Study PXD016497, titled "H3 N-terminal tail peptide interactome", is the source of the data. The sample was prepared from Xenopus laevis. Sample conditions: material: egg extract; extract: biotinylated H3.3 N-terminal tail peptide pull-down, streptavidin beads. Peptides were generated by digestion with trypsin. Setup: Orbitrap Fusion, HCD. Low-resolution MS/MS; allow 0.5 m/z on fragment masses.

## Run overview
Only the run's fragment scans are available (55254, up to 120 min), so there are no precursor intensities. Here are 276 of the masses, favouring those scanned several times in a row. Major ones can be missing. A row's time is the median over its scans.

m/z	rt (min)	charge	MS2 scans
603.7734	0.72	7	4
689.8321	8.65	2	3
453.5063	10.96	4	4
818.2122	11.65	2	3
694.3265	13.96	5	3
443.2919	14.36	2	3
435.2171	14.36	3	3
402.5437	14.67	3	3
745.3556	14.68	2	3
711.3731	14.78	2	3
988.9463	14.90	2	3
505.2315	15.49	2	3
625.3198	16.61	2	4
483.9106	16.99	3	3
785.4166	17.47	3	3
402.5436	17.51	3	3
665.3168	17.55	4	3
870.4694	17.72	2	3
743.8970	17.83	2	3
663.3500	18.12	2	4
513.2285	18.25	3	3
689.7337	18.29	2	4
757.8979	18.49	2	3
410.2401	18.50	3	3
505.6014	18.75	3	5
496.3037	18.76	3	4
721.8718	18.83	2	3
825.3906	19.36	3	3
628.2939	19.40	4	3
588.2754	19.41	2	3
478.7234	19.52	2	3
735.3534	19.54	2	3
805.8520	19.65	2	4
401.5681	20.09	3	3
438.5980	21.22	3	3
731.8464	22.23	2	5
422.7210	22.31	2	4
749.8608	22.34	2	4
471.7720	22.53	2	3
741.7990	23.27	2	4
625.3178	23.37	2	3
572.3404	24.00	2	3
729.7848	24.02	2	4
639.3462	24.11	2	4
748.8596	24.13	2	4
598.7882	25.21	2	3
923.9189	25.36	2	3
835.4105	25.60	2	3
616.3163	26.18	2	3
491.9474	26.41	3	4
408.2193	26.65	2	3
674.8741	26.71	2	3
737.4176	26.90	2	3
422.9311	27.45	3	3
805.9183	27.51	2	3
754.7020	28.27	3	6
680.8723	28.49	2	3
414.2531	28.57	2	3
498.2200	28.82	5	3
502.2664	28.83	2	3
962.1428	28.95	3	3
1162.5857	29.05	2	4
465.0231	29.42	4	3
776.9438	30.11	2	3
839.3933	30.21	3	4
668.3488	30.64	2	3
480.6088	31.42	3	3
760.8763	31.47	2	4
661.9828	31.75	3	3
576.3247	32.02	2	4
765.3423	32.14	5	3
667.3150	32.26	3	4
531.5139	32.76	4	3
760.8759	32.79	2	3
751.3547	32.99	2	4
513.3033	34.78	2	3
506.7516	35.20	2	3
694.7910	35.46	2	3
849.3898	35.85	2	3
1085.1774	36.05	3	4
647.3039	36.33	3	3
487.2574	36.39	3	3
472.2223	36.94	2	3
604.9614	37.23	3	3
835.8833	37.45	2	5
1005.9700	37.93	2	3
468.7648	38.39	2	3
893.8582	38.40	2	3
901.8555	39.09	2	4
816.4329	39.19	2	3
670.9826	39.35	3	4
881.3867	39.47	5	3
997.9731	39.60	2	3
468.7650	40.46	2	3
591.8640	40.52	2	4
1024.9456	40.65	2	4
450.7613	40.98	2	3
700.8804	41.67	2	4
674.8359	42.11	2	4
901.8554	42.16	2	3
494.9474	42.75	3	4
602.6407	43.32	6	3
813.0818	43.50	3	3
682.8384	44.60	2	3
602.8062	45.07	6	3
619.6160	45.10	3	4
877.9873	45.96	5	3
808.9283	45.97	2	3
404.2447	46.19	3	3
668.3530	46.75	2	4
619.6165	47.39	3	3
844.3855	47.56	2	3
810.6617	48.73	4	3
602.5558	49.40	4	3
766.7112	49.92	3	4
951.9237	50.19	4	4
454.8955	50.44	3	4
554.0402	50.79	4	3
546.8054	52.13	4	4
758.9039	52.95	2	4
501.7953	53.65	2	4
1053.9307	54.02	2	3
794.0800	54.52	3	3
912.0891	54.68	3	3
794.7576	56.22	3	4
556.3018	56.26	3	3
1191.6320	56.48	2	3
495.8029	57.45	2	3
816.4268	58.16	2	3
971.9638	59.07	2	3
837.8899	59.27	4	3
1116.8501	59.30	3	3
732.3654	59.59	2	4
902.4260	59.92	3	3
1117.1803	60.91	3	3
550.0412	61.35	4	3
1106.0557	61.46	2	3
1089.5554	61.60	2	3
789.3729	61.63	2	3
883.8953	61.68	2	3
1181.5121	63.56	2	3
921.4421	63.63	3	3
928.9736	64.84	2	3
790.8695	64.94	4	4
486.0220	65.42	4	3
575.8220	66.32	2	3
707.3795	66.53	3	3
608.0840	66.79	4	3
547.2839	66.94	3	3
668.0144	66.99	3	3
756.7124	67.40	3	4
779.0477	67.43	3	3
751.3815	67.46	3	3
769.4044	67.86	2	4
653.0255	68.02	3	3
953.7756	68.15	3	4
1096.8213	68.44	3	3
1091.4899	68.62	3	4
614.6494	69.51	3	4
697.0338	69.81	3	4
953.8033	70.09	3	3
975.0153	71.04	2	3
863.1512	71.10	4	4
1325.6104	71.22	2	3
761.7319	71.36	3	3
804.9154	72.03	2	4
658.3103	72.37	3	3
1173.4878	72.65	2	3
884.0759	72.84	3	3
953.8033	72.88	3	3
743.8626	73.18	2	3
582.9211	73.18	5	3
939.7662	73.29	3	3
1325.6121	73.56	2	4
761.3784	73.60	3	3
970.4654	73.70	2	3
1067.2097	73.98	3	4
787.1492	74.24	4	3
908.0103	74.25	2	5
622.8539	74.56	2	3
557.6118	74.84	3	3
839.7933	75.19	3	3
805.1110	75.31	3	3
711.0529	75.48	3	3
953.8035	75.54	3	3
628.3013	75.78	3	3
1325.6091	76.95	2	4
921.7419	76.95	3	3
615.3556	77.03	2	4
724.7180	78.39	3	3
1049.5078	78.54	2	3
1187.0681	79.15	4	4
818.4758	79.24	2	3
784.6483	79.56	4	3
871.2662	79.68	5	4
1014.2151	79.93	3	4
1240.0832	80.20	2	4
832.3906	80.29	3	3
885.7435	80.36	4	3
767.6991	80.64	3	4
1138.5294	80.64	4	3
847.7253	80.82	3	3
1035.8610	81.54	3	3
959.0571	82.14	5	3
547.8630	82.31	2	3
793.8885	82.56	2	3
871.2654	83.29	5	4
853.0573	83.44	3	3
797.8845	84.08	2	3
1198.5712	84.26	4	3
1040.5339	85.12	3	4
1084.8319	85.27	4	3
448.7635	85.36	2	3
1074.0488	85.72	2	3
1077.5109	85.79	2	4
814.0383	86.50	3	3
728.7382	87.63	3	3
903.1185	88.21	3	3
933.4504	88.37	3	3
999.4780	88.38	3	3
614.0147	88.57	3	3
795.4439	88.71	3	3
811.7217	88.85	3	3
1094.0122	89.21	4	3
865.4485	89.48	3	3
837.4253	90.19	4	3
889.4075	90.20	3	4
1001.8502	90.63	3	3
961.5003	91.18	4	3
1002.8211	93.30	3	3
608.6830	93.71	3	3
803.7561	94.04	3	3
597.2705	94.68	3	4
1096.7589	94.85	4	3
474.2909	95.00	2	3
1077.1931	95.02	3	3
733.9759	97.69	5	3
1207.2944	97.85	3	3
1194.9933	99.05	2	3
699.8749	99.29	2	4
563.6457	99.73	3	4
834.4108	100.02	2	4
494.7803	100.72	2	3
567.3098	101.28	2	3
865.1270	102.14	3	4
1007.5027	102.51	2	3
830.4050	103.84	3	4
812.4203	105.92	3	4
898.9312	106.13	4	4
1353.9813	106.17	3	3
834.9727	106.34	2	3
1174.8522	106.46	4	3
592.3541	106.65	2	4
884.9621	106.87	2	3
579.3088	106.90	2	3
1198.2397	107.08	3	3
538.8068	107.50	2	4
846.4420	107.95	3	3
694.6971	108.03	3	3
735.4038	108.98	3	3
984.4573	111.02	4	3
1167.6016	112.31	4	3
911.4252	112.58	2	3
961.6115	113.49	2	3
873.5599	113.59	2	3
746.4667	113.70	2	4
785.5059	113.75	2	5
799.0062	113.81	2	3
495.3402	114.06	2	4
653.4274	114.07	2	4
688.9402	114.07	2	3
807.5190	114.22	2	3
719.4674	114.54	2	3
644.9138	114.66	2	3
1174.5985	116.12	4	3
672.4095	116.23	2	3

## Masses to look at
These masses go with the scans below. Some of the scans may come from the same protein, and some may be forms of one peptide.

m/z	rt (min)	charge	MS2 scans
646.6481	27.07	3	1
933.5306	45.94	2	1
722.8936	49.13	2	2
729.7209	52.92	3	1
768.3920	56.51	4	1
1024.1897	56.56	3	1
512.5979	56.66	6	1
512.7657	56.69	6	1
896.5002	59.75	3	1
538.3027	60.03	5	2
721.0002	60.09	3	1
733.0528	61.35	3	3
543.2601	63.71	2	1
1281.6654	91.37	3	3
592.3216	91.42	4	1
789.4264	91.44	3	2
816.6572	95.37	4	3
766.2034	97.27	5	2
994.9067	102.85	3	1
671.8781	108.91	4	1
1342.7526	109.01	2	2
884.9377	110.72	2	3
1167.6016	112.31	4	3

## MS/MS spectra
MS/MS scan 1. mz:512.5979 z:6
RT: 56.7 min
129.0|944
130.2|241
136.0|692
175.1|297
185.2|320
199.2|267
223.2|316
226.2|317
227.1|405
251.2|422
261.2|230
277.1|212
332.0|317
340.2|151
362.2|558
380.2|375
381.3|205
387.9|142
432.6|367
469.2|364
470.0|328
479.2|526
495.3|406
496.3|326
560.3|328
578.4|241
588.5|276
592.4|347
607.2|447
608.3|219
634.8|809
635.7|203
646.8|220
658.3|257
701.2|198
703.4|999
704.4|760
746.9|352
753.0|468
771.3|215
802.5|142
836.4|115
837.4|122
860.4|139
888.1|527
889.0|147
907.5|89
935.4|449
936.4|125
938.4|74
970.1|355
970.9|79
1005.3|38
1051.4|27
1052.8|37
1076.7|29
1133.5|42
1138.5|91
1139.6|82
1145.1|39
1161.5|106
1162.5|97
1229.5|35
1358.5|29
Ion assignments:
m/z 175.1: y1
m/z 592.4: y5
m/z 578.4: y9²⁺
m/z 634.8: y10²⁺
m/z 753.0: y12²⁺
m/z 802.5: y13²⁺
m/z 888.1: y15²⁺
m/z 646.8: y16³⁺
m/z 746.9: y19³⁺
m/z 251.2: b2
m/z 380.2: b3
m/z 479.2: b4
m/z 607.2: b5
m/z 1133.5: b10
m/z 1138.5: y9-NH3
m/z 362.2: b3-H2O
m/z 223.2: a2
m/z 703.4: y11²⁺ or b6-NH3
m/z 136.0: imm Y
m/z 608.3: b5 iso1
m/z 1139.6: y9-NH3 iso1
Candidate peptides: {"HIEVQILGDKYGNVVHLYERDCSVQR": 0.99}
From: a variant or close relative of Pyruvate carboxylase (LOC108715122, A0A1L8GCZ4)

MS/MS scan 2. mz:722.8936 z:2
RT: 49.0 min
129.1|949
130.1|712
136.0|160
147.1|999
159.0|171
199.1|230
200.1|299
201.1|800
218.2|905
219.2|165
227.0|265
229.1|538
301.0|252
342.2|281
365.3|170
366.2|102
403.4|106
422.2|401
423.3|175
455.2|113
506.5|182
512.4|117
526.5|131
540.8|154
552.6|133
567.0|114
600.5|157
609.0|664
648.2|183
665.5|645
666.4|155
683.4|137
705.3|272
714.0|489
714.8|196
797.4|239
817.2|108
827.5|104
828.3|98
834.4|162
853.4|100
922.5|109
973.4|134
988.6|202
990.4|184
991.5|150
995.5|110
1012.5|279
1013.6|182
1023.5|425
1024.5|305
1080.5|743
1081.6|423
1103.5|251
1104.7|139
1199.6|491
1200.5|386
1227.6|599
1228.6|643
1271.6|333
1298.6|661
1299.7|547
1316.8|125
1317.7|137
Ion assignments:
m/z 147.1: y1
m/z 218.2: y2
m/z 365.3: y3
m/z 422.2: y4
m/z 648.2: y6
m/z 705.3: y7
m/z 834.4: y8
m/z 990.4: y9
m/z 1103.5: y10
m/z 609.0: y11²⁺
m/z 665.5: y12²⁺
m/z 229.1: b2
m/z 342.2: b3
m/z 455.2: b4
m/z 797.4: b7
m/z 1023.5: b9
m/z 512.4: b9²⁺
m/z 1080.5: b10
m/z 540.8: b10²⁺
m/z 1227.6: b11
m/z 1298.6: b12
m/z 129.1: y1-H2O
m/z 200.1: y2-H2O
m/z 973.4: y9-NH3
m/z 201.1: a2
m/z 995.5: a9
m/z 1199.6: y11-NH3 or a11
m/z 714.0: precursor-H2O²⁺
m/z 1024.5: b9 iso1
m/z 1081.6: b10 iso1
m/z 1104.7: y10 iso1
m/z 1299.7: b12 iso1
Candidate peptides: {"DILLREGPEGFAK": 0.99}
From: a variant or close relative of Pyruvate carboxylase (LOC108715122, A0A1L8GCZ4)

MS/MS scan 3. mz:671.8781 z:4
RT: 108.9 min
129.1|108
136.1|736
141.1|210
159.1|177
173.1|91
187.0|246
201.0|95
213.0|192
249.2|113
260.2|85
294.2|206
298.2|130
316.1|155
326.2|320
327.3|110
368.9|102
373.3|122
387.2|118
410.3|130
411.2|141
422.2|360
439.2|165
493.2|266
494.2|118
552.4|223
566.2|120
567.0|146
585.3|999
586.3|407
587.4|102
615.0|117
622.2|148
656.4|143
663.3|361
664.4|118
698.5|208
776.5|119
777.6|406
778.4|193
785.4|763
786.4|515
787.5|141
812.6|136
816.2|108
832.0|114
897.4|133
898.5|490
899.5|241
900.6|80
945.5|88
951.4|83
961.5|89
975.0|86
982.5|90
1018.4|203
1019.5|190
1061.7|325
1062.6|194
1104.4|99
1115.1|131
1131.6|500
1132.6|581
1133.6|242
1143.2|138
Ion assignments:
m/z 260.2: y2
m/z 373.3: y3
m/z 585.3: y5
m/z 698.5: y6
m/z 785.4: y7
m/z 898.5: y8
m/z 1061.7: y9
m/z 1132.6: y10
m/z 777.6: y14²⁺
m/z 187.0: b2
m/z 316.1: b3
m/z 387.2: b4
m/z 961.5: b9
m/z 1018.4: b10
m/z 1131.6: b11
m/z 615.0: b12²⁺
m/z 812.6: b16²⁺
m/z 129.1: y1-H2O
m/z 159.1: a2
m/z 663.3: b6 or b13²⁺
m/z 136.1: imm Y
m/z 586.3: y5 iso1
m/z 899.5: y8 iso1
m/z 1062.6: y9 iso1
m/z 1133.6: y10 iso1
Candidate peptides: {"ADEAYLIGKGLPPVQAYLSIPDIIK": 0.99}
From: a variant or close relative of Pyruvate carboxylase (LOC108715122, A0A1L8GCZ4)

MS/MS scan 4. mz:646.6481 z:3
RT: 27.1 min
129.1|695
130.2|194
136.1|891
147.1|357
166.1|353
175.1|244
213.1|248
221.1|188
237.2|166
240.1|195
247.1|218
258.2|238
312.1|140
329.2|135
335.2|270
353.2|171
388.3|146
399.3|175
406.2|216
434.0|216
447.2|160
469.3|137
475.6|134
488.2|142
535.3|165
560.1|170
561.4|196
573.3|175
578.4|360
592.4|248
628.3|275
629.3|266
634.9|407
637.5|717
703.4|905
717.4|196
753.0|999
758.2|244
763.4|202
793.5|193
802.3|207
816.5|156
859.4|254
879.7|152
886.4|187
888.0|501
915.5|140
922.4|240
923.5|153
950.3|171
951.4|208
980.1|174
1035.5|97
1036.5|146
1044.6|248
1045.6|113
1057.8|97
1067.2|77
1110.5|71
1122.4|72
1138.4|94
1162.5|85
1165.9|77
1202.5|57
Compared with scan 1, this peptide measures about 1132.62 Da lighter. The peaks in common include scan 1's y1, y5, y9²⁺, y10²⁺, y12²⁺, y13²⁺ and y15²⁺.
Ion assignments:
m/z 175.1: y1
m/z 592.4: y5
m/z 578.4: y9²⁺
m/z 634.9: y10²⁺
m/z 703.4: y11²⁺
m/z 753.0: y12²⁺
m/z 802.3: y13²⁺
m/z 859.4: y14²⁺
m/z 888.0: y15²⁺
m/z 221.1: b2
m/z 335.2: b3
m/z 434.0: b4
m/z 406.2: a4
m/z 136.1: imm Y
Candidate peptides: {"YGNVVHLYERDCSVQR": 0.99}
From: a variant or close relative of Pyruvate carboxylase (LOC108715122, A0A1L8GCZ4)

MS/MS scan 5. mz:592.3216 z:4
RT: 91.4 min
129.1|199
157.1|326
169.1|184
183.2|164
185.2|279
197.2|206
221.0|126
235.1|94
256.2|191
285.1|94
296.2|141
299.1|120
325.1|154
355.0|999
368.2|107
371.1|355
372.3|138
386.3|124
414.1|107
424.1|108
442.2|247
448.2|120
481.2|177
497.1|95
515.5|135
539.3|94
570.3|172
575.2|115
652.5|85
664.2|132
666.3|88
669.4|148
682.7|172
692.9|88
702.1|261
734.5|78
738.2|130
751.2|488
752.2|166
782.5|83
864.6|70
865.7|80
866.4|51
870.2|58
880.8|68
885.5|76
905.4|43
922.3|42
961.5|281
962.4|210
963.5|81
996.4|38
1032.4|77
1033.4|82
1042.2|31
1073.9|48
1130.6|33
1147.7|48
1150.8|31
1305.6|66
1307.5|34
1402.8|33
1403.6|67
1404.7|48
Ion assignments:
m/z 448.2: y4
m/z 664.2: y6
m/z 751.2: y7
m/z 864.6: y8
m/z 961.5: y9
m/z 481.2: y9²⁺
m/z 1032.4: y10
m/z 1305.6: y13
m/z 1402.8: y14
m/z 702.1: y14²⁺
m/z 185.2: b2
m/z 256.2: b3
m/z 355.0: b4
m/z 442.2: b5
m/z 570.3: b7
m/z 669.4: b8
m/z 865.7: b10
m/z 129.1: y1-H2O
m/z 1130.6: y11-NH3
m/z 692.9: y14-H2O²⁺
m/z 157.1: a2
m/z 414.1: a5
m/z 752.2: y7 iso1
m/z 962.4: y9 iso1
Candidate peptides: {"AIAVSAGVPVVPGTDAPISCLTEAK": 0.99}
From: a variant or close relative of Pyruvate carboxylase (LOC108715122, A0A1L8GCZ4)

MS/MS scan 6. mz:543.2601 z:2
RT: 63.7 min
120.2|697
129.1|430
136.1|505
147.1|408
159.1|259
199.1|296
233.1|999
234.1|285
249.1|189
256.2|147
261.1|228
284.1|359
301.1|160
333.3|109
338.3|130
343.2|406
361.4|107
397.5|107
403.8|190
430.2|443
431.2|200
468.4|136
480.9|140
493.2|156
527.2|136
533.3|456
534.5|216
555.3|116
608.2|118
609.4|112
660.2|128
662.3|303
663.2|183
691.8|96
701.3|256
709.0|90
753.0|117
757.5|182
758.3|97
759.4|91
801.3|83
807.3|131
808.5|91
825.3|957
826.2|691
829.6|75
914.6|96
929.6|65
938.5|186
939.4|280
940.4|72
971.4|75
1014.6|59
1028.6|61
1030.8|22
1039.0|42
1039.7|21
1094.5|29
Ion assignments:
m/z 147.1: y1
m/z 333.3: y2
m/z 430.2: y3
m/z 533.3: y4
m/z 662.3: y5
m/z 825.3: y6
m/z 938.5: y7
m/z 261.1: b2
m/z 939.4: b7
m/z 129.1: y1-H2O
m/z 233.1: a2
m/z 136.1: imm Y
m/z 159.1: imm W
m/z 940.4: b7 iso1
Candidate peptides: {"FLYECPWK": 0.99}
From: a variant or close relative of Pyruvate carboxylase (LOC108715122, A0A1L8GCZ4)

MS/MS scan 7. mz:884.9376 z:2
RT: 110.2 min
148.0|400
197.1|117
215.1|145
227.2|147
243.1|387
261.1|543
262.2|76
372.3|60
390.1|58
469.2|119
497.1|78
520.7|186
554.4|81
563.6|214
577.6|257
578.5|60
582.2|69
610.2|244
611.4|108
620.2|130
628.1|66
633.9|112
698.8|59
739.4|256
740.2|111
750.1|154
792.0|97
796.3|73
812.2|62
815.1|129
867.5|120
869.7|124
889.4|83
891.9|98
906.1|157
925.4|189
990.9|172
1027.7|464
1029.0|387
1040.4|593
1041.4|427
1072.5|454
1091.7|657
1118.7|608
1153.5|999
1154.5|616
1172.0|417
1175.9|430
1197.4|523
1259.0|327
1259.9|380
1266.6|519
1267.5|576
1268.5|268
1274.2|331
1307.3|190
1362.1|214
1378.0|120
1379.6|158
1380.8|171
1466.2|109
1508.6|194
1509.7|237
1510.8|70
Ion assignments:
m/z 148.0: y1
m/z 261.1: y2
m/z 390.1: y3
m/z 497.1: b4
m/z 610.2: b5
m/z 739.4: b6
m/z 796.3: b7
m/z 925.4: b8
m/z 1040.4: b9
m/z 520.7: b9²⁺
m/z 1153.5: b10
m/z 1266.6: b11
m/z 633.9: b11²⁺
m/z 1379.6: b12
m/z 1508.6: b13
m/z 372.3: y3-H2O
m/z 469.2: a4
m/z 582.2: a5
m/z 740.2: b6 iso1
m/z 1041.4: b9 iso1
m/z 1154.5: b10 iso1
m/z 1380.8: b12 iso1
Candidate peptides: {"LDMHLEGEDLLLEIE": 0.99}
From: a variant or close relative of Pyruvate carboxylase (LOC108715122, A0A1L8GCZ4)

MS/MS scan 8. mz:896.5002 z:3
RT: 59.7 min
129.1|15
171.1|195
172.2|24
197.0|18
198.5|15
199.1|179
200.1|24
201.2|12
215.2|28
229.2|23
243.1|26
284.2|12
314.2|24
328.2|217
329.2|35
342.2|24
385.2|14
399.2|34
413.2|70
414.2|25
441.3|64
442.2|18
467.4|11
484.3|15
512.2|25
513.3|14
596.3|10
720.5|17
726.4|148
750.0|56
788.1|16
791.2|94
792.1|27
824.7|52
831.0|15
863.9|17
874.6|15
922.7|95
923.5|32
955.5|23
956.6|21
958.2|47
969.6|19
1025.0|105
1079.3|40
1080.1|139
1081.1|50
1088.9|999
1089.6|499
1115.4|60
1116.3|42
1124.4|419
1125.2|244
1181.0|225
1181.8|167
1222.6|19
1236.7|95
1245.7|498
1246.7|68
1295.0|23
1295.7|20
Ion assignments:
m/z 955.5: y8
m/z 791.2: y13²⁺
m/z 1088.9: y19²⁺
m/z 726.4: y19³⁺
m/z 1124.4: y20²⁺
m/z 750.0: y20³⁺
m/z 1181.0: y21²⁺
m/z 1295.0: y23²⁺
m/z 199.1: b2
m/z 328.2: b3
m/z 441.3: b4
m/z 512.2: b5
m/z 229.2: y2-NH3
m/z 171.1: a2
m/z 413.2: a4
m/z 442.2: b4 iso1
Candidate peptides: {"VVEIAPAAQLDLQLRDRLTHDSVK": 0.90}
From: a variant or close relative of Pyruvate carboxylase (LOC108715122, A0A1L8GCZ4)

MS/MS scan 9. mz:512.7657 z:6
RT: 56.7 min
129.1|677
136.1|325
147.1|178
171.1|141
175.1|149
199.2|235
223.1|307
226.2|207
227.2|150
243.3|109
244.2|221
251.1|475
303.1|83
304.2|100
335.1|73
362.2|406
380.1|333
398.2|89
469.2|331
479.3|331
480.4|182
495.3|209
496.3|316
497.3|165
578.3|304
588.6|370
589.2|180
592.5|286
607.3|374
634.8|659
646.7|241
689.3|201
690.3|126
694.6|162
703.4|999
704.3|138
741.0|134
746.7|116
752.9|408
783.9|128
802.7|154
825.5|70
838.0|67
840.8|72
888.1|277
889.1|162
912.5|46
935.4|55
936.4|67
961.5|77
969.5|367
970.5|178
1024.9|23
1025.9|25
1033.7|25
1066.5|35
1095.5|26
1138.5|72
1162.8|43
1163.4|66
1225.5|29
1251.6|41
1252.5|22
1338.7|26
Ion assignments:
m/z 175.1: y1
m/z 303.1: y2
m/z 578.3: y9²⁺
m/z 634.8: y10²⁺
m/z 752.9: y12²⁺
m/z 802.7: y13²⁺
m/z 888.1: y15²⁺
m/z 969.5: y16²⁺
m/z 646.7: y16³⁺
m/z 1033.7: y17²⁺
m/z 746.7: y19³⁺
m/z 251.1: b2
m/z 380.1: b3
m/z 479.3: b4
m/z 607.3: b5
m/z 304.2: b5²⁺
m/z 783.9: b14²⁺
m/z 1138.5: y9-NH3
m/z 1251.6: y10-NH3
m/z 362.2: b3-H2O
m/z 589.2: b5-H2O
m/z 1095.5: b19-H2O²⁺
m/z 223.1: a2
m/z 592.5: y15³⁺ or y5
m/z 689.3: y6-H2O or y17³⁺
m/z 703.4: y11²⁺ or b6-NH3
m/z 136.1: imm Y
m/z 1252.5: y10-NH3 iso1
Candidate peptides: {"HIEVQILGDKYGNVVHLYERDCSVQR selected as M+1": 0.99}
From: a variant or close relative of Pyruvate carboxylase (LOC108715122, A0A1L8GCZ4)

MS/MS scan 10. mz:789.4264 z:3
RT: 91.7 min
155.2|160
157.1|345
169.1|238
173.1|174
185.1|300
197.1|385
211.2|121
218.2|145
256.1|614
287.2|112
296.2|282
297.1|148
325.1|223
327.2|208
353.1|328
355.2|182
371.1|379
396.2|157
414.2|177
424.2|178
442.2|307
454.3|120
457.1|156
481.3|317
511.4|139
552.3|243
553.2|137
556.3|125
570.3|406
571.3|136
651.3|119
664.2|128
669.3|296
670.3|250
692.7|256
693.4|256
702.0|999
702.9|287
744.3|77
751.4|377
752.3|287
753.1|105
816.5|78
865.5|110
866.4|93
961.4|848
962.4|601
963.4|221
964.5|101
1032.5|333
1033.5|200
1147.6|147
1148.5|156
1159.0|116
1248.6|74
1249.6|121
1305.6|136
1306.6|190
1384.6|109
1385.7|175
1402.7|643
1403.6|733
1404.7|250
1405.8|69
Same neutral mass as scan 5, at another charge and at about the same time. Recurring here: that scan's b10, y6, y9, y9²⁺, y10, y13, y14 and y14²⁺.
Ion assignments:
m/z 218.2: y2
m/z 664.2: y6
m/z 961.4: y9
m/z 481.3: y9²⁺
m/z 1032.5: y10
m/z 1147.6: y11
m/z 1248.6: y12
m/z 1305.6: y13
m/z 1402.7: y14
m/z 702.0: y14²⁺
m/z 1148.5: y24²⁺
m/z 185.1: b2
m/z 256.1: b3
m/z 355.2: b4
m/z 442.2: b5
m/z 570.3: b7
m/z 669.3: b8
m/z 865.5: b10
m/z 1384.6: y14-H2O
m/z 424.2: b5-H2O
m/z 552.3: b7-H2O
m/z 651.3: b8-H2O
m/z 157.1: a2
m/z 327.2: a4
m/z 414.2: a5
m/z 751.4: y7 or y15²⁺
m/z 571.3: b7 iso1
m/z 962.4: y9 iso1
m/z 1033.5: y10 iso1
Candidate peptides: {"AIAVSAGVPVVPGTDAPISCLTEAK": 0.99}
From: a variant or close relative of Pyruvate carboxylase (LOC108715122, A0A1L8GCZ4)

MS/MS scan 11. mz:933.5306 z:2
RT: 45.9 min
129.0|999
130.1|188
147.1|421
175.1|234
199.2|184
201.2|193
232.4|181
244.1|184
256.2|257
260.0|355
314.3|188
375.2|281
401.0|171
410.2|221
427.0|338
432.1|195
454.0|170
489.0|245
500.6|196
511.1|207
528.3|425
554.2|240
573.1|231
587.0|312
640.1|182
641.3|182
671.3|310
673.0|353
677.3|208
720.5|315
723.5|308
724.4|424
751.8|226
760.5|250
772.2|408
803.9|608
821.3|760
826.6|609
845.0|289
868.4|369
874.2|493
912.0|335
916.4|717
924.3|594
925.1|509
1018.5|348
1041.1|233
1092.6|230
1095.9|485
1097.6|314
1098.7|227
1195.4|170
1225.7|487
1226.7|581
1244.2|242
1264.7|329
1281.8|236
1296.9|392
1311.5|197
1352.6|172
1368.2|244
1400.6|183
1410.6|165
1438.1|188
Ion assignments:
m/z 147.1: y1
m/z 375.2: y3
m/z 1097.6: y10
m/z 1225.7: y12
m/z 826.6: y16²⁺
m/z 528.3: b5
m/z 641.3: b6
m/z 803.9: b16²⁺
m/z 129.0: y1-H2O
m/z 924.3: precursor-H2O²⁺
m/z 1098.7: y10 iso1
Candidate peptides: {"DVKGQIGAPMPGKVIDIK": 0.99}
From: a variant or close relative of Pyruvate carboxylase (LOC108715122, A0A1L8GCZ4)

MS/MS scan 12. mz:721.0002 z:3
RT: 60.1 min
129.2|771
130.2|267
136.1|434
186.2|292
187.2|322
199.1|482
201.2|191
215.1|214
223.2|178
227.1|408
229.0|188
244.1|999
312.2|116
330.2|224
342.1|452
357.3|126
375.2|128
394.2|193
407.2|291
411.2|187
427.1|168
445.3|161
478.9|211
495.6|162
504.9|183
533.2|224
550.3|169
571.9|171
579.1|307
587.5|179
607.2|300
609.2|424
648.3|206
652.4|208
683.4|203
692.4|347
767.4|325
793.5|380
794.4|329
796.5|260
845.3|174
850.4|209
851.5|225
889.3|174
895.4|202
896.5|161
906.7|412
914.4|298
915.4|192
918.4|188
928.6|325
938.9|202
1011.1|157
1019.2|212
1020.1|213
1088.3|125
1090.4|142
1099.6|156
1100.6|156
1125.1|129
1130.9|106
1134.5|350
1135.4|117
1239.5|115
Ion assignments:
m/z 244.1: y2
m/z 407.2: y3
m/z 609.2: y5
m/z 767.4: y7
m/z 914.4: y8
m/z 571.9: y10²⁺
m/z 906.7: y16²⁺
m/z 186.2: b2
m/z 579.1: b5
m/z 692.4: b6
m/z 793.5: b7
m/z 1134.5: b10
m/z 129.2: y1-H2O
m/z 136.1: imm Y
m/z 915.4: y8 iso1
m/z 1135.4: b10 iso1
Candidate peptides: {"GKYDDITPEDIM[Oxidation]SAAMYPK": 0.98}
From: a variant or close relative of Pyruvate carboxylase (LOC108715122, A0A1L8GCZ4)

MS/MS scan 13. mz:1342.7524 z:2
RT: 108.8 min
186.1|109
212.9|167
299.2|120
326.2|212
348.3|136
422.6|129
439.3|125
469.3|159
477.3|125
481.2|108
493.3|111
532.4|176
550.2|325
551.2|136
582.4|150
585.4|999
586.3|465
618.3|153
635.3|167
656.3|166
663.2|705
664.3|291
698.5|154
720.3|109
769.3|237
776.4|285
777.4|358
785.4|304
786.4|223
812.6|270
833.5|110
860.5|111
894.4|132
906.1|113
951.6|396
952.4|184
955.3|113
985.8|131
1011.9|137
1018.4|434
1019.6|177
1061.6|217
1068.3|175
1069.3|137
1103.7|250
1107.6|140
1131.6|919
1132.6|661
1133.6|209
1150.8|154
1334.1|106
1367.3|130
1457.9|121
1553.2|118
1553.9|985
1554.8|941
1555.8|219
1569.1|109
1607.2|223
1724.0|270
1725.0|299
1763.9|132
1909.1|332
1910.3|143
The same neutral mass as scan 3, at another charge and at about the same time. The peaks in common include scan 3's b10, b11, b16²⁺, y5, y6, y7, y9 and y14²⁺.
Ion assignments:
m/z 585.4: y5
m/z 698.5: y6
m/z 785.4: y7
m/z 1061.6: y9
m/z 1553.9: y14
m/z 777.4: y14²⁺
m/z 1724.0: y16
m/z 1909.1: y18
m/z 955.3: y18²⁺
m/z 1011.9: y19²⁺
m/z 1068.3: y20²⁺
m/z 550.2: b5
m/z 663.2: b6
m/z 776.4: b7
m/z 1018.4: b10
m/z 1131.6: b11
m/z 812.6: b16²⁺
m/z 635.3: a6
m/z 1103.7: a11
m/z 551.2: b5 iso1
m/z 586.3: y5 iso1
m/z 664.3: b6 iso1
m/z 1019.6: b10 iso1
m/z 1554.8: y14 iso1
m/z 1725.0: y16 iso1
m/z 1910.3: y18 iso1
Candidate peptides: {"ADEAYLIGKGLPPVQAYLSIPDIIK": 0.99}
From: a variant or close relative of Pyruvate carboxylase (LOC108715122, A0A1L8GCZ4)

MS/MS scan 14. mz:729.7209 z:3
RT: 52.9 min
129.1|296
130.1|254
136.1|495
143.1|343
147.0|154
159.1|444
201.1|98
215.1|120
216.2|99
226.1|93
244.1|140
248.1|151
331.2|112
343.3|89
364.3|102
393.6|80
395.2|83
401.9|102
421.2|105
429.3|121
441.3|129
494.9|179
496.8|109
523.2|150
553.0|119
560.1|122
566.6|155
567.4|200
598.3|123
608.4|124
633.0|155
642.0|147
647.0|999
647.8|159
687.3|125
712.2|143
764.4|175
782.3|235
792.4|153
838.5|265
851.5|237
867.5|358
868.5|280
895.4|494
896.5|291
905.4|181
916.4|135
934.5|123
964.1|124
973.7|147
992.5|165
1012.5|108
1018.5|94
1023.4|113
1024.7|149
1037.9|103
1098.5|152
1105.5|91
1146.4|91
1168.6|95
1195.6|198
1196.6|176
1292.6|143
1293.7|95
Ion assignments:
m/z 147.0: y1
m/z 248.1: y2
m/z 1098.5: y9
m/z 1195.6: y10
m/z 598.3: y10²⁺
m/z 1292.6: y11
m/z 647.0: y11²⁺
m/z 1037.9: y19²⁺
m/z 782.3: b8
m/z 895.4: b9
m/z 992.5: b10
m/z 496.8: b10²⁺
m/z 687.3: y6-H2O
m/z 964.1: y18-H2O²⁺
m/z 764.4: b8-H2O
m/z 215.1: a2
m/z 867.5: a9
m/z 896.5: b9 iso1
m/z 1196.6: y10 iso1
m/z 1293.7: y11 iso1
Candidate peptides: {"IEGRPGATLPPMDFSKLETK": 0.90}
From: a variant or close relative of Pyruvate carboxylase (LOC108715122, A0A1L8GCZ4)

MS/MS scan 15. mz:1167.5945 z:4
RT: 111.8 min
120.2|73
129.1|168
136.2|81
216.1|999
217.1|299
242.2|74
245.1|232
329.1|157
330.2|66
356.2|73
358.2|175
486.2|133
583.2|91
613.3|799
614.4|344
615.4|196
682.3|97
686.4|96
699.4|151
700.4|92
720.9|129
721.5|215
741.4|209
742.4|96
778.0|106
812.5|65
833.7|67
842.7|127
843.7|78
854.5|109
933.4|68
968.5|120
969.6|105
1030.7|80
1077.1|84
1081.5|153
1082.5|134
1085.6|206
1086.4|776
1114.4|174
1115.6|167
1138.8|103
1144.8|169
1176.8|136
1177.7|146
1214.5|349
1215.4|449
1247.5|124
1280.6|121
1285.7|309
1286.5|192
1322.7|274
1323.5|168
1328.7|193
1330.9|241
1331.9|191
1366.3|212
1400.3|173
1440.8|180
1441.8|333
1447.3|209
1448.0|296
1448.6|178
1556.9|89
Ion assignments:
m/z 613.3: y5
m/z 741.4: y6
m/z 854.5: y7
m/z 968.5: y8
m/z 1440.8: y12
m/z 720.9: y12²⁺
m/z 778.0: y13²⁺
m/z 842.7: y14²⁺
m/z 1144.8: y19²⁺
m/z 1330.9: y23²⁺
m/z 933.4: y24³⁺
m/z 1138.8: y29³⁺
m/z 1176.8: y30³⁺
m/z 1214.5: y31³⁺
m/z 1247.5: y32³⁺
m/z 1285.7: y33³⁺
m/z 216.1: b2
m/z 329.1: b3
m/z 686.4: b6
m/z 120.2: imm F
m/z 614.4: y5 iso1
m/z 742.4: y6 iso1
Candidate peptides: {"TNIPFLQNVLNNNQFLHGTVDTQFIDENPDLFNLKPVQNR": 0.99}
From: a variant or close relative of Pyruvate carboxylase (LOC108715122, A0A1L8GCZ4)

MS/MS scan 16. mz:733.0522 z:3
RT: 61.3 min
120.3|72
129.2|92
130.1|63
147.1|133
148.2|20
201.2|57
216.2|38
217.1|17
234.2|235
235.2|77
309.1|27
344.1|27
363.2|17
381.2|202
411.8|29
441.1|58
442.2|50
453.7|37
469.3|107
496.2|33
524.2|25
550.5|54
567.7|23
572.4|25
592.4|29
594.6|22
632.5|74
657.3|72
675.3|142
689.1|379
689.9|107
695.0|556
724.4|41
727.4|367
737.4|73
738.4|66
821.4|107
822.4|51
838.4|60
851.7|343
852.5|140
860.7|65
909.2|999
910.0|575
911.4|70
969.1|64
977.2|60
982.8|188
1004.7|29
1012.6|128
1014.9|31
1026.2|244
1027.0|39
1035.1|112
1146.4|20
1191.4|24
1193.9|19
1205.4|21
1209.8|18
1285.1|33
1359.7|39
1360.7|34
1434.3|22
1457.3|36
Ion assignments:
m/z 147.1: y1
m/z 234.2: y2
m/z 381.2: y3
m/z 496.2: y4
m/z 821.4: y7
m/z 695.0: y19³⁺
m/z 469.3: b8²⁺
m/z 632.5: b12²⁺
m/z 689.1: b13²⁺
m/z 851.7: b16²⁺
m/z 909.2: b17²⁺
m/z 982.8: b18²⁺
m/z 1026.2: b19²⁺
m/z 129.2: y1-H2O
m/z 216.2: y2-H2O
m/z 201.2: a2
m/z 727.4: precursor-H2O³⁺
m/z 822.4: y7 iso1
Candidate peptides: {"DLPRIEGRPGATLPPMDFSK": 0.99}
From: a variant or close relative of Pyruvate carboxylase (LOC108715122, A0A1L8GCZ4)

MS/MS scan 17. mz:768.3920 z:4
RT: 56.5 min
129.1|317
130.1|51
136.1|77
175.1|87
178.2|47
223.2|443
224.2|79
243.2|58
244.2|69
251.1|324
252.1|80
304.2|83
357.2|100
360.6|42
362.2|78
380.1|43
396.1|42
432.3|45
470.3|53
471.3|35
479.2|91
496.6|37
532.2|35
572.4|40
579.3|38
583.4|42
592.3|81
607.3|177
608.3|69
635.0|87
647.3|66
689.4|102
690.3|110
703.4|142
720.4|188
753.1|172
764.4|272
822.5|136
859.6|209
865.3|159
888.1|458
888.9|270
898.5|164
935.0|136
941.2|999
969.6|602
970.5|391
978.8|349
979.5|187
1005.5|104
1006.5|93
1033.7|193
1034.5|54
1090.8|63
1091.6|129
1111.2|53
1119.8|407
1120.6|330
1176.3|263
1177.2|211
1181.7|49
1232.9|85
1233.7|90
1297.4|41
Same neutral mass as scan 1, in a different charge state and at about the same time. The peaks in common include scan 1's b3, b4, b5, y1, y5, y10²⁺, y12²⁺ and y15²⁺.
Ion assignments:
m/z 175.1: y1
m/z 592.3: y5
m/z 432.3: y7²⁺
m/z 635.0: y10²⁺
m/z 753.1: y12²⁺
m/z 859.6: y14²⁺
m/z 888.1: y15²⁺
m/z 969.6: y16²⁺
m/z 1033.7: y17²⁺
m/z 1119.8: y19²⁺
m/z 1176.3: y20²⁺
m/z 1232.9: y21²⁺
m/z 822.5: y21³⁺
m/z 941.2: y24³⁺
m/z 978.8: y25³⁺
m/z 251.1: b2
m/z 380.1: b3
m/z 479.2: b4
m/z 607.3: b5
m/z 304.2: b5²⁺
m/z 720.4: b6
m/z 360.6: b6²⁺
m/z 1005.5: b9
m/z 690.3: y6-NH3
m/z 362.2: b3-H2O
m/z 223.2: a2
m/z 579.3: a5
m/z 689.4: y6-H2O or y17³⁺
m/z 703.4: b6-NH3 or y11²⁺
m/z 136.1: imm Y
m/z 608.3: b5 iso1
Candidate peptides: {"HIEVQILGDKYGNVVHLYERDCSVQR": 0.99}
From: a variant or close relative of Pyruvate carboxylase (LOC108715122, A0A1L8GCZ4)

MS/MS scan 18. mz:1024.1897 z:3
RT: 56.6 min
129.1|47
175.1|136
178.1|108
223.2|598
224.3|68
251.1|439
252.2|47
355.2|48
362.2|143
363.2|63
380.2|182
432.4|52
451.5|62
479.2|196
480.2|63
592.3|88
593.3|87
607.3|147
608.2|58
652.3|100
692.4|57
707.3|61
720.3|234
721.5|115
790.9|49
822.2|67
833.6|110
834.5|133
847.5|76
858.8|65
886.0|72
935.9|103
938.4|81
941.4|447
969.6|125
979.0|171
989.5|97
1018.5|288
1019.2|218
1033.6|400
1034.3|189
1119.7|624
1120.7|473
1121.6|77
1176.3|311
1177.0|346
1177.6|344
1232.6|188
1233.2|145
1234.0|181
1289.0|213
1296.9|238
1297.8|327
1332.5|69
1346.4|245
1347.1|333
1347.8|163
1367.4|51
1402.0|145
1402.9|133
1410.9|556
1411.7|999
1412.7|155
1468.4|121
Same neutral mass as scan 1, at another charge and at about the same time. Recurring here: that scan's b2, b3, b4, b5, y1 and y5.
Ion assignments:
m/z 175.1: y1
m/z 592.3: y5
m/z 707.3: y6
m/z 432.4: y7²⁺
m/z 969.6: y16²⁺
m/z 1033.6: y17²⁺
m/z 1119.7: y19²⁺
m/z 1176.3: y20²⁺
m/z 1232.6: y21²⁺
m/z 822.2: y21³⁺
m/z 1346.4: y23²⁺
m/z 1410.9: y24²⁺
m/z 251.1: b2
m/z 380.2: b3
m/z 479.2: b4
m/z 607.3: b5
m/z 720.3: b6
m/z 362.2: b3-H2O
m/z 223.2: a2
m/z 692.4: a6
m/z 833.6: b15²⁺ or b7
m/z 1296.9: y22²⁺ or b11
m/z 1018.5: precursor-H2O³⁺
m/z 480.2: b4 iso1
m/z 608.2: b5 iso1
m/z 721.5: b6 iso1
Candidate peptides: {"HIEVQILGDKYGNVVHLYERDCSVQR": 0.99}
From: a variant or close relative of Pyruvate carboxylase (LOC108715122, A0A1L8GCZ4)

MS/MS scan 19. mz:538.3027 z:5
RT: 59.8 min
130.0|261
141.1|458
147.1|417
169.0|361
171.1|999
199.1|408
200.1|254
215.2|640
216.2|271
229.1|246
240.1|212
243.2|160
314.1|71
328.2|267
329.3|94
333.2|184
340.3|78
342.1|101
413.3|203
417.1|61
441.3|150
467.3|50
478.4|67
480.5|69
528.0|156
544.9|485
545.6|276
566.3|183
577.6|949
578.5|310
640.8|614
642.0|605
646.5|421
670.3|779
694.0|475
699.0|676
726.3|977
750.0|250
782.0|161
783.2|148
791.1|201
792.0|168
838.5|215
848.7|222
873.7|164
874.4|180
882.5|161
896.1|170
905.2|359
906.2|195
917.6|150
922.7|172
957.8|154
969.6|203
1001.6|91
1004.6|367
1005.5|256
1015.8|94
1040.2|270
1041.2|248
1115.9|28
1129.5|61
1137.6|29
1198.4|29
Same neutral mass as scan 8, at another charge and at about the same time. Recurring here: that scan's b2, b3, b4, y13²⁺, y19³⁺ and y20³⁺.
Ion assignments:
m/z 147.1: y1
m/z 333.2: y3
m/z 478.4: y8²⁺
m/z 791.1: y13²⁺
m/z 528.0: y13³⁺
m/z 848.7: y14²⁺
m/z 566.3: y14³⁺
m/z 905.2: y15²⁺
m/z 646.5: y16³⁺
m/z 1004.6: y17²⁺
m/z 1040.2: y18²⁺
m/z 694.0: y18³⁺
m/z 726.3: y19³⁺
m/z 750.0: y20³⁺
m/z 199.1: b2
m/z 328.2: b3
m/z 441.3: b4
m/z 1001.6: b18²⁺
m/z 130.0: y1-NH3
m/z 229.1: y2-NH3
m/z 896.1: y15-H2O²⁺
m/z 1115.9: y20-NH3²⁺
m/z 171.1: a2
m/z 413.3: a4
m/z 670.3: y17³⁺ or y11²⁺
Candidate peptides: {"VVEIAPAAQLDLQLRDRLTHDSVK": 0.99}
From: a variant or close relative of Pyruvate carboxylase (LOC108715122, A0A1L8GCZ4)

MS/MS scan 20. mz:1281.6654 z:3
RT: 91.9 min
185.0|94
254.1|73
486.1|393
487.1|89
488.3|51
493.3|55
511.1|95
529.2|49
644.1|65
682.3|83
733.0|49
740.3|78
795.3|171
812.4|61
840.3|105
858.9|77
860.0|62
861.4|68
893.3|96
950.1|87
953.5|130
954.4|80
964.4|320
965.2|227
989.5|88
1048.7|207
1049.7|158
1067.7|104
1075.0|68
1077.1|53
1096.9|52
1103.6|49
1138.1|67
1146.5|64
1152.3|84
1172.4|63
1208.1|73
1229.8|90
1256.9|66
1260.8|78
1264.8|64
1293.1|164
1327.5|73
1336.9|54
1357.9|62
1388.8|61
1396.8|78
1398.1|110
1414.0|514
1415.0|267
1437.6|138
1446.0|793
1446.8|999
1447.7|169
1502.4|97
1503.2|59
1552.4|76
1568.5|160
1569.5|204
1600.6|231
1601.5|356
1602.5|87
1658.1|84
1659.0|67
Ion assignments:
m/z 1103.6: y10
m/z 1446.0: y26²⁺
m/z 964.4: y26³⁺
m/z 1502.4: y27²⁺
m/z 1658.1: y30²⁺
m/z 529.2: b6
m/z 644.1: b7
m/z 840.3: b9
m/z 953.5: b10
m/z 1260.8: b13
m/z 1357.9: b14
m/z 1569.5: b29²⁺
m/z 511.1: b6-H2O
m/z 812.4: a9
m/z 1048.7: y19²⁺ or b21²⁺
m/z 954.4: b10 iso1
Candidate peptides: {"ASPSSVDPVIPPIPM[Oxidation]NEPPPGFRDILLREGPEGFAK": 0.90}
From: a variant or close relative of Pyruvate carboxylase (LOC108715122, A0A1L8GCZ4)

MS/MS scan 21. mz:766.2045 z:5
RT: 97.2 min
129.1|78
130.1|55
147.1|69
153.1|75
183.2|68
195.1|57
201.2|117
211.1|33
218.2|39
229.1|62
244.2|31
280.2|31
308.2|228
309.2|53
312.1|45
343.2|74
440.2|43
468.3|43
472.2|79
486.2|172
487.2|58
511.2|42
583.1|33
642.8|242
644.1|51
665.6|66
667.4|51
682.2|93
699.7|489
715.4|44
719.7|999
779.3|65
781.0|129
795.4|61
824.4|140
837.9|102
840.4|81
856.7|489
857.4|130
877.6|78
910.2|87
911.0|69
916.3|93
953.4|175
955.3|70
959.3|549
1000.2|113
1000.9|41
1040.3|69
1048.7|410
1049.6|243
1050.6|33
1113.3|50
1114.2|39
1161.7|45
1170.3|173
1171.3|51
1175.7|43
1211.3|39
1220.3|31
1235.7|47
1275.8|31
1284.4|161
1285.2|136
Relative to scan 20, the neutral mass is about 15.99 Da lighter. The peaks in common include that scan's b7, b9 and b10. Shifted by that mass, divided by the ion's charge: scan 20's y26³⁺ to 959.3.
Ion assignments:
m/z 147.1: y1
m/z 218.2: y2
m/z 183.2: y3²⁺
m/z 1000.2: y18²⁺
m/z 1048.7: y19²⁺
m/z 699.7: y19³⁺
m/z 1113.3: y20²⁺
m/z 1170.3: y21²⁺
m/z 1235.7: y22²⁺
m/z 824.4: y22³⁺
m/z 1284.4: y23²⁺
m/z 856.7: y23³⁺
m/z 959.3: y26³⁺
m/z 343.2: b4
m/z 644.1: b7
m/z 840.4: b9
m/z 953.4: b10
m/z 129.1: y1-H2O
m/z 201.2: y2-NH3
m/z 511.2: b6-H2O
Candidate peptides: {"ASPSSVDPVIPPIPMNEPPPGFRDILLREGPEGFAK": 0.90}
From: a variant or close relative of Pyruvate carboxylase (LOC108715122, A0A1L8GCZ4)

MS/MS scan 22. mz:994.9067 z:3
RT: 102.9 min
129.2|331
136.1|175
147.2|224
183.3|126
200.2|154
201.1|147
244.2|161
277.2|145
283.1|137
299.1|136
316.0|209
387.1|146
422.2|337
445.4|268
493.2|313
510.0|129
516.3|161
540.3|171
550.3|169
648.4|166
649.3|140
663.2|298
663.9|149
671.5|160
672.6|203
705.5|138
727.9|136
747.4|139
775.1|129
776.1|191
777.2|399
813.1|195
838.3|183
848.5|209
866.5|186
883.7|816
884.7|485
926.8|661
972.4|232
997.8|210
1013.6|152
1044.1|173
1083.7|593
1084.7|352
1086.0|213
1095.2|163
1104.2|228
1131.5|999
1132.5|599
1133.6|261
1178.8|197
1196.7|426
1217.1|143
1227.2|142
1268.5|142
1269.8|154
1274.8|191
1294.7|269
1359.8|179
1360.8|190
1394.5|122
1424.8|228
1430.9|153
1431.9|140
Against scan 13, this peptide measures about 298.21 Da heavier. The peaks in common include that scan's b5 and b11. Moved by the same mass, divided by the ion's charge: that scan's y5 to 883.7 (y8 here), y7 to 1083.7 (y10 here), y9 to 1359.8 (y12 here), y14²⁺ to 926.8 (y17²⁺ here), y18²⁺ to 1104.2 (y21²⁺ here).
Ion assignments:
m/z 147.2: y1
m/z 445.4: y4
m/z 671.5: y6
m/z 883.7: y8
m/z 1083.7: y10
m/z 1196.7: y11
m/z 1359.8: y12
m/z 1430.9: y13
m/z 926.8: y17²⁺
m/z 1104.2: y21²⁺
m/z 1217.1: y23²⁺
m/z 316.0: b3
m/z 387.1: b4
m/z 550.3: b5
m/z 510.0: b10²⁺
m/z 1131.5: b11
m/z 1424.8: b14
m/z 777.2: b15²⁺
m/z 1269.8: b24²⁺
m/z 129.2: y1-H2O
m/z 200.2: y2-H2O
m/z 1178.8: y11-H2O
m/z 663.2: b6 or b13²⁺
m/z 866.5: y24³⁺ or y8-NH3
m/z 136.1: imm Y
m/z 884.7: y8 iso1
m/z 1084.7: y10 iso1
m/z 1132.5: b11 iso1
m/z 1360.8: y12 iso1
m/z 1431.9: y13 iso1
Candidate peptides: {"ADEAYLIGKGLPPVQAYLSIPDIIKVAK": 0.99}
From: a variant or close relative of Pyruvate carboxylase (LOC108715122, A0A1L8GCZ4)

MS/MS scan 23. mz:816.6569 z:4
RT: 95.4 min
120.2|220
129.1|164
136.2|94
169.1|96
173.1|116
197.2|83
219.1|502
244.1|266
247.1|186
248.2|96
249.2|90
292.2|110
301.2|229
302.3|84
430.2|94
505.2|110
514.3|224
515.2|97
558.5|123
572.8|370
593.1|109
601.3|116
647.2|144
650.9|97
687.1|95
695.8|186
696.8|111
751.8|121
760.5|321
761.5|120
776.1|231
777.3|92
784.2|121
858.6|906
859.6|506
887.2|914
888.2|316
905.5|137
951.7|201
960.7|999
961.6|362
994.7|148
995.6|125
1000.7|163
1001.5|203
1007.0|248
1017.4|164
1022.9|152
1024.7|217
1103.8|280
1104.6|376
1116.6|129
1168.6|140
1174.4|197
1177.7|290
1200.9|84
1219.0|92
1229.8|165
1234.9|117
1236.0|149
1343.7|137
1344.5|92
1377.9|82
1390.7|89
Ion assignments:
m/z 244.1: y2
m/z 301.2: y3
m/z 430.2: y4
m/z 1174.4: y10
m/z 1390.7: y12
m/z 760.5: y13²⁺
m/z 858.6: y15²⁺
m/z 572.8: y15³⁺
m/z 887.2: y16²⁺
m/z 960.7: y17²⁺
m/z 1024.7: y18²⁺
m/z 1103.8: y20²⁺
m/z 1234.9: y22²⁺
m/z 247.1: b2
m/z 505.2: b4
m/z 558.5: b9²⁺
m/z 129.1: y1-H2O
m/z 219.1: a2
m/z 120.2: imm F
m/z 136.2: imm Y
Candidate peptides: {"VFEEYKDFGTQFGPVECLNTRLFLEGPK": 0.99}
From: a variant or close relative of Pyruvate carboxylase (LOC108715122, A0A1L8GCZ4)

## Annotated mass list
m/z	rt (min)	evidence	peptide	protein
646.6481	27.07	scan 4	YGNVVHLYERDCSVQR	a variant or close relative of Pyruvate carboxylase (A0A1L8GCZ4)
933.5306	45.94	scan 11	DVKGQIGAPMPGKVIDIK	a variant or close relative of Pyruvate carboxylase (A0A1L8GCZ4)
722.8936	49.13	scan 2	DILLREGPEGFAK	a variant or close relative of Pyruvate carboxylase (A0A1L8GCZ4)
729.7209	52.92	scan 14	IEGRPGATLPPMDFSKLETK	a variant or close relative of Pyruvate carboxylase (A0A1L8GCZ4)
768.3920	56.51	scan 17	HIEVQILGDKYGNVVHLYERDCSVQR	a variant or close relative of Pyruvate carboxylase (A0A1L8GCZ4)
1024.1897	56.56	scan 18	HIEVQILGDKYGNVVHLYERDCSVQR	a variant or close relative of Pyruvate carboxylase (A0A1L8GCZ4)
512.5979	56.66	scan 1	HIEVQILGDKYGNVVHLYERDCSVQR	a variant or close relative of Pyruvate carboxylase (A0A1L8GCZ4)
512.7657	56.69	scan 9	HIEVQILGDKYGNVVHLYERDCSVQR selected as M+1	a variant or close relative of Pyruvate carboxylase (A0A1L8GCZ4)
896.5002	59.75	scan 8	VVEIAPAAQLDLQLRDRLTHDSVK	a variant or close relative of Pyruvate carboxylase (A0A1L8GCZ4)
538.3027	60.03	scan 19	VVEIAPAAQLDLQLRDRLTHDSVK	a variant or close relative of Pyruvate carboxylase (A0A1L8GCZ4)
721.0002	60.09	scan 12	GKYDDITPEDIM[Oxidation]SAAMYPK	a variant or close relative of Pyruvate carboxylase (A0A1L8GCZ4)
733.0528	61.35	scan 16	DLPRIEGRPGATLPPMDFSK	a variant or close relative of Pyruvate carboxylase (A0A1L8GCZ4)
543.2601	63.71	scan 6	FLYECPWK	a variant or close relative of Pyruvate carboxylase (A0A1L8GCZ4)
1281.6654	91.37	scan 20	ASPSSVDPVIPPIPM[Oxidation]NEPPPGFRDILLREGPEGFAK	a variant or close relative of Pyruvate carboxylase (A0A1L8GCZ4)
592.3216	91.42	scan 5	AIAVSAGVPVVPGTDAPISCLTEAK	a variant or close relative of Pyruvate carboxylase (A0A1L8GCZ4)
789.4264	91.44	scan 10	AIAVSAGVPVVPGTDAPISCLTEAK	a variant or close relative of Pyruvate carboxylase (A0A1L8GCZ4)
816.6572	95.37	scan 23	VFEEYKDFGTQFGPVECLNTRLFLEGPK	a variant or close relative of Pyruvate carboxylase (A0A1L8GCZ4)
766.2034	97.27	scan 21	ASPSSVDPVIPPIPMNEPPPGFRDILLREGPEGFAK	a variant or close relative of Pyruvate carboxylase (A0A1L8GCZ4)
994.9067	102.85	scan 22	ADEAYLIGKGLPPVQAYLSIPDIIKVAK	a variant or close relative of Pyruvate carboxylase (A0A1L8GCZ4)
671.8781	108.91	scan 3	ADEAYLIGKGLPPVQAYLSIPDIIK	a variant or close relative of Pyruvate carboxylase (A0A1L8GCZ4)
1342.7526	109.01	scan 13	ADEAYLIGKGLPPVQAYLSIPDIIK	a variant or close relative of Pyruvate carboxylase (A0A1L8GCZ4)
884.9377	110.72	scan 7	LDMHLEGEDLLLEIE	a variant or close relative of Pyruvate carboxylase (A0A1L8GCZ4)
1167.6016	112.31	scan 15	TNIPFLQNVLNNNQFLHGTVDTQFIDENPDLFNLKPVQNR	a variant or close relative of Pyruvate carboxylase (A0A1L8GCZ4)

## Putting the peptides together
- Scans 1, 2, 3, 4, 5, 6, 7, 8, 9, 10, 11, 12, 13, 14, 15, 16, 17, 18, 19, 20, 21, 22 and 23: 16 peptides of Pyruvate carboxylase (LOC108715122, A0A1L8GCZ4) or of its close relatives.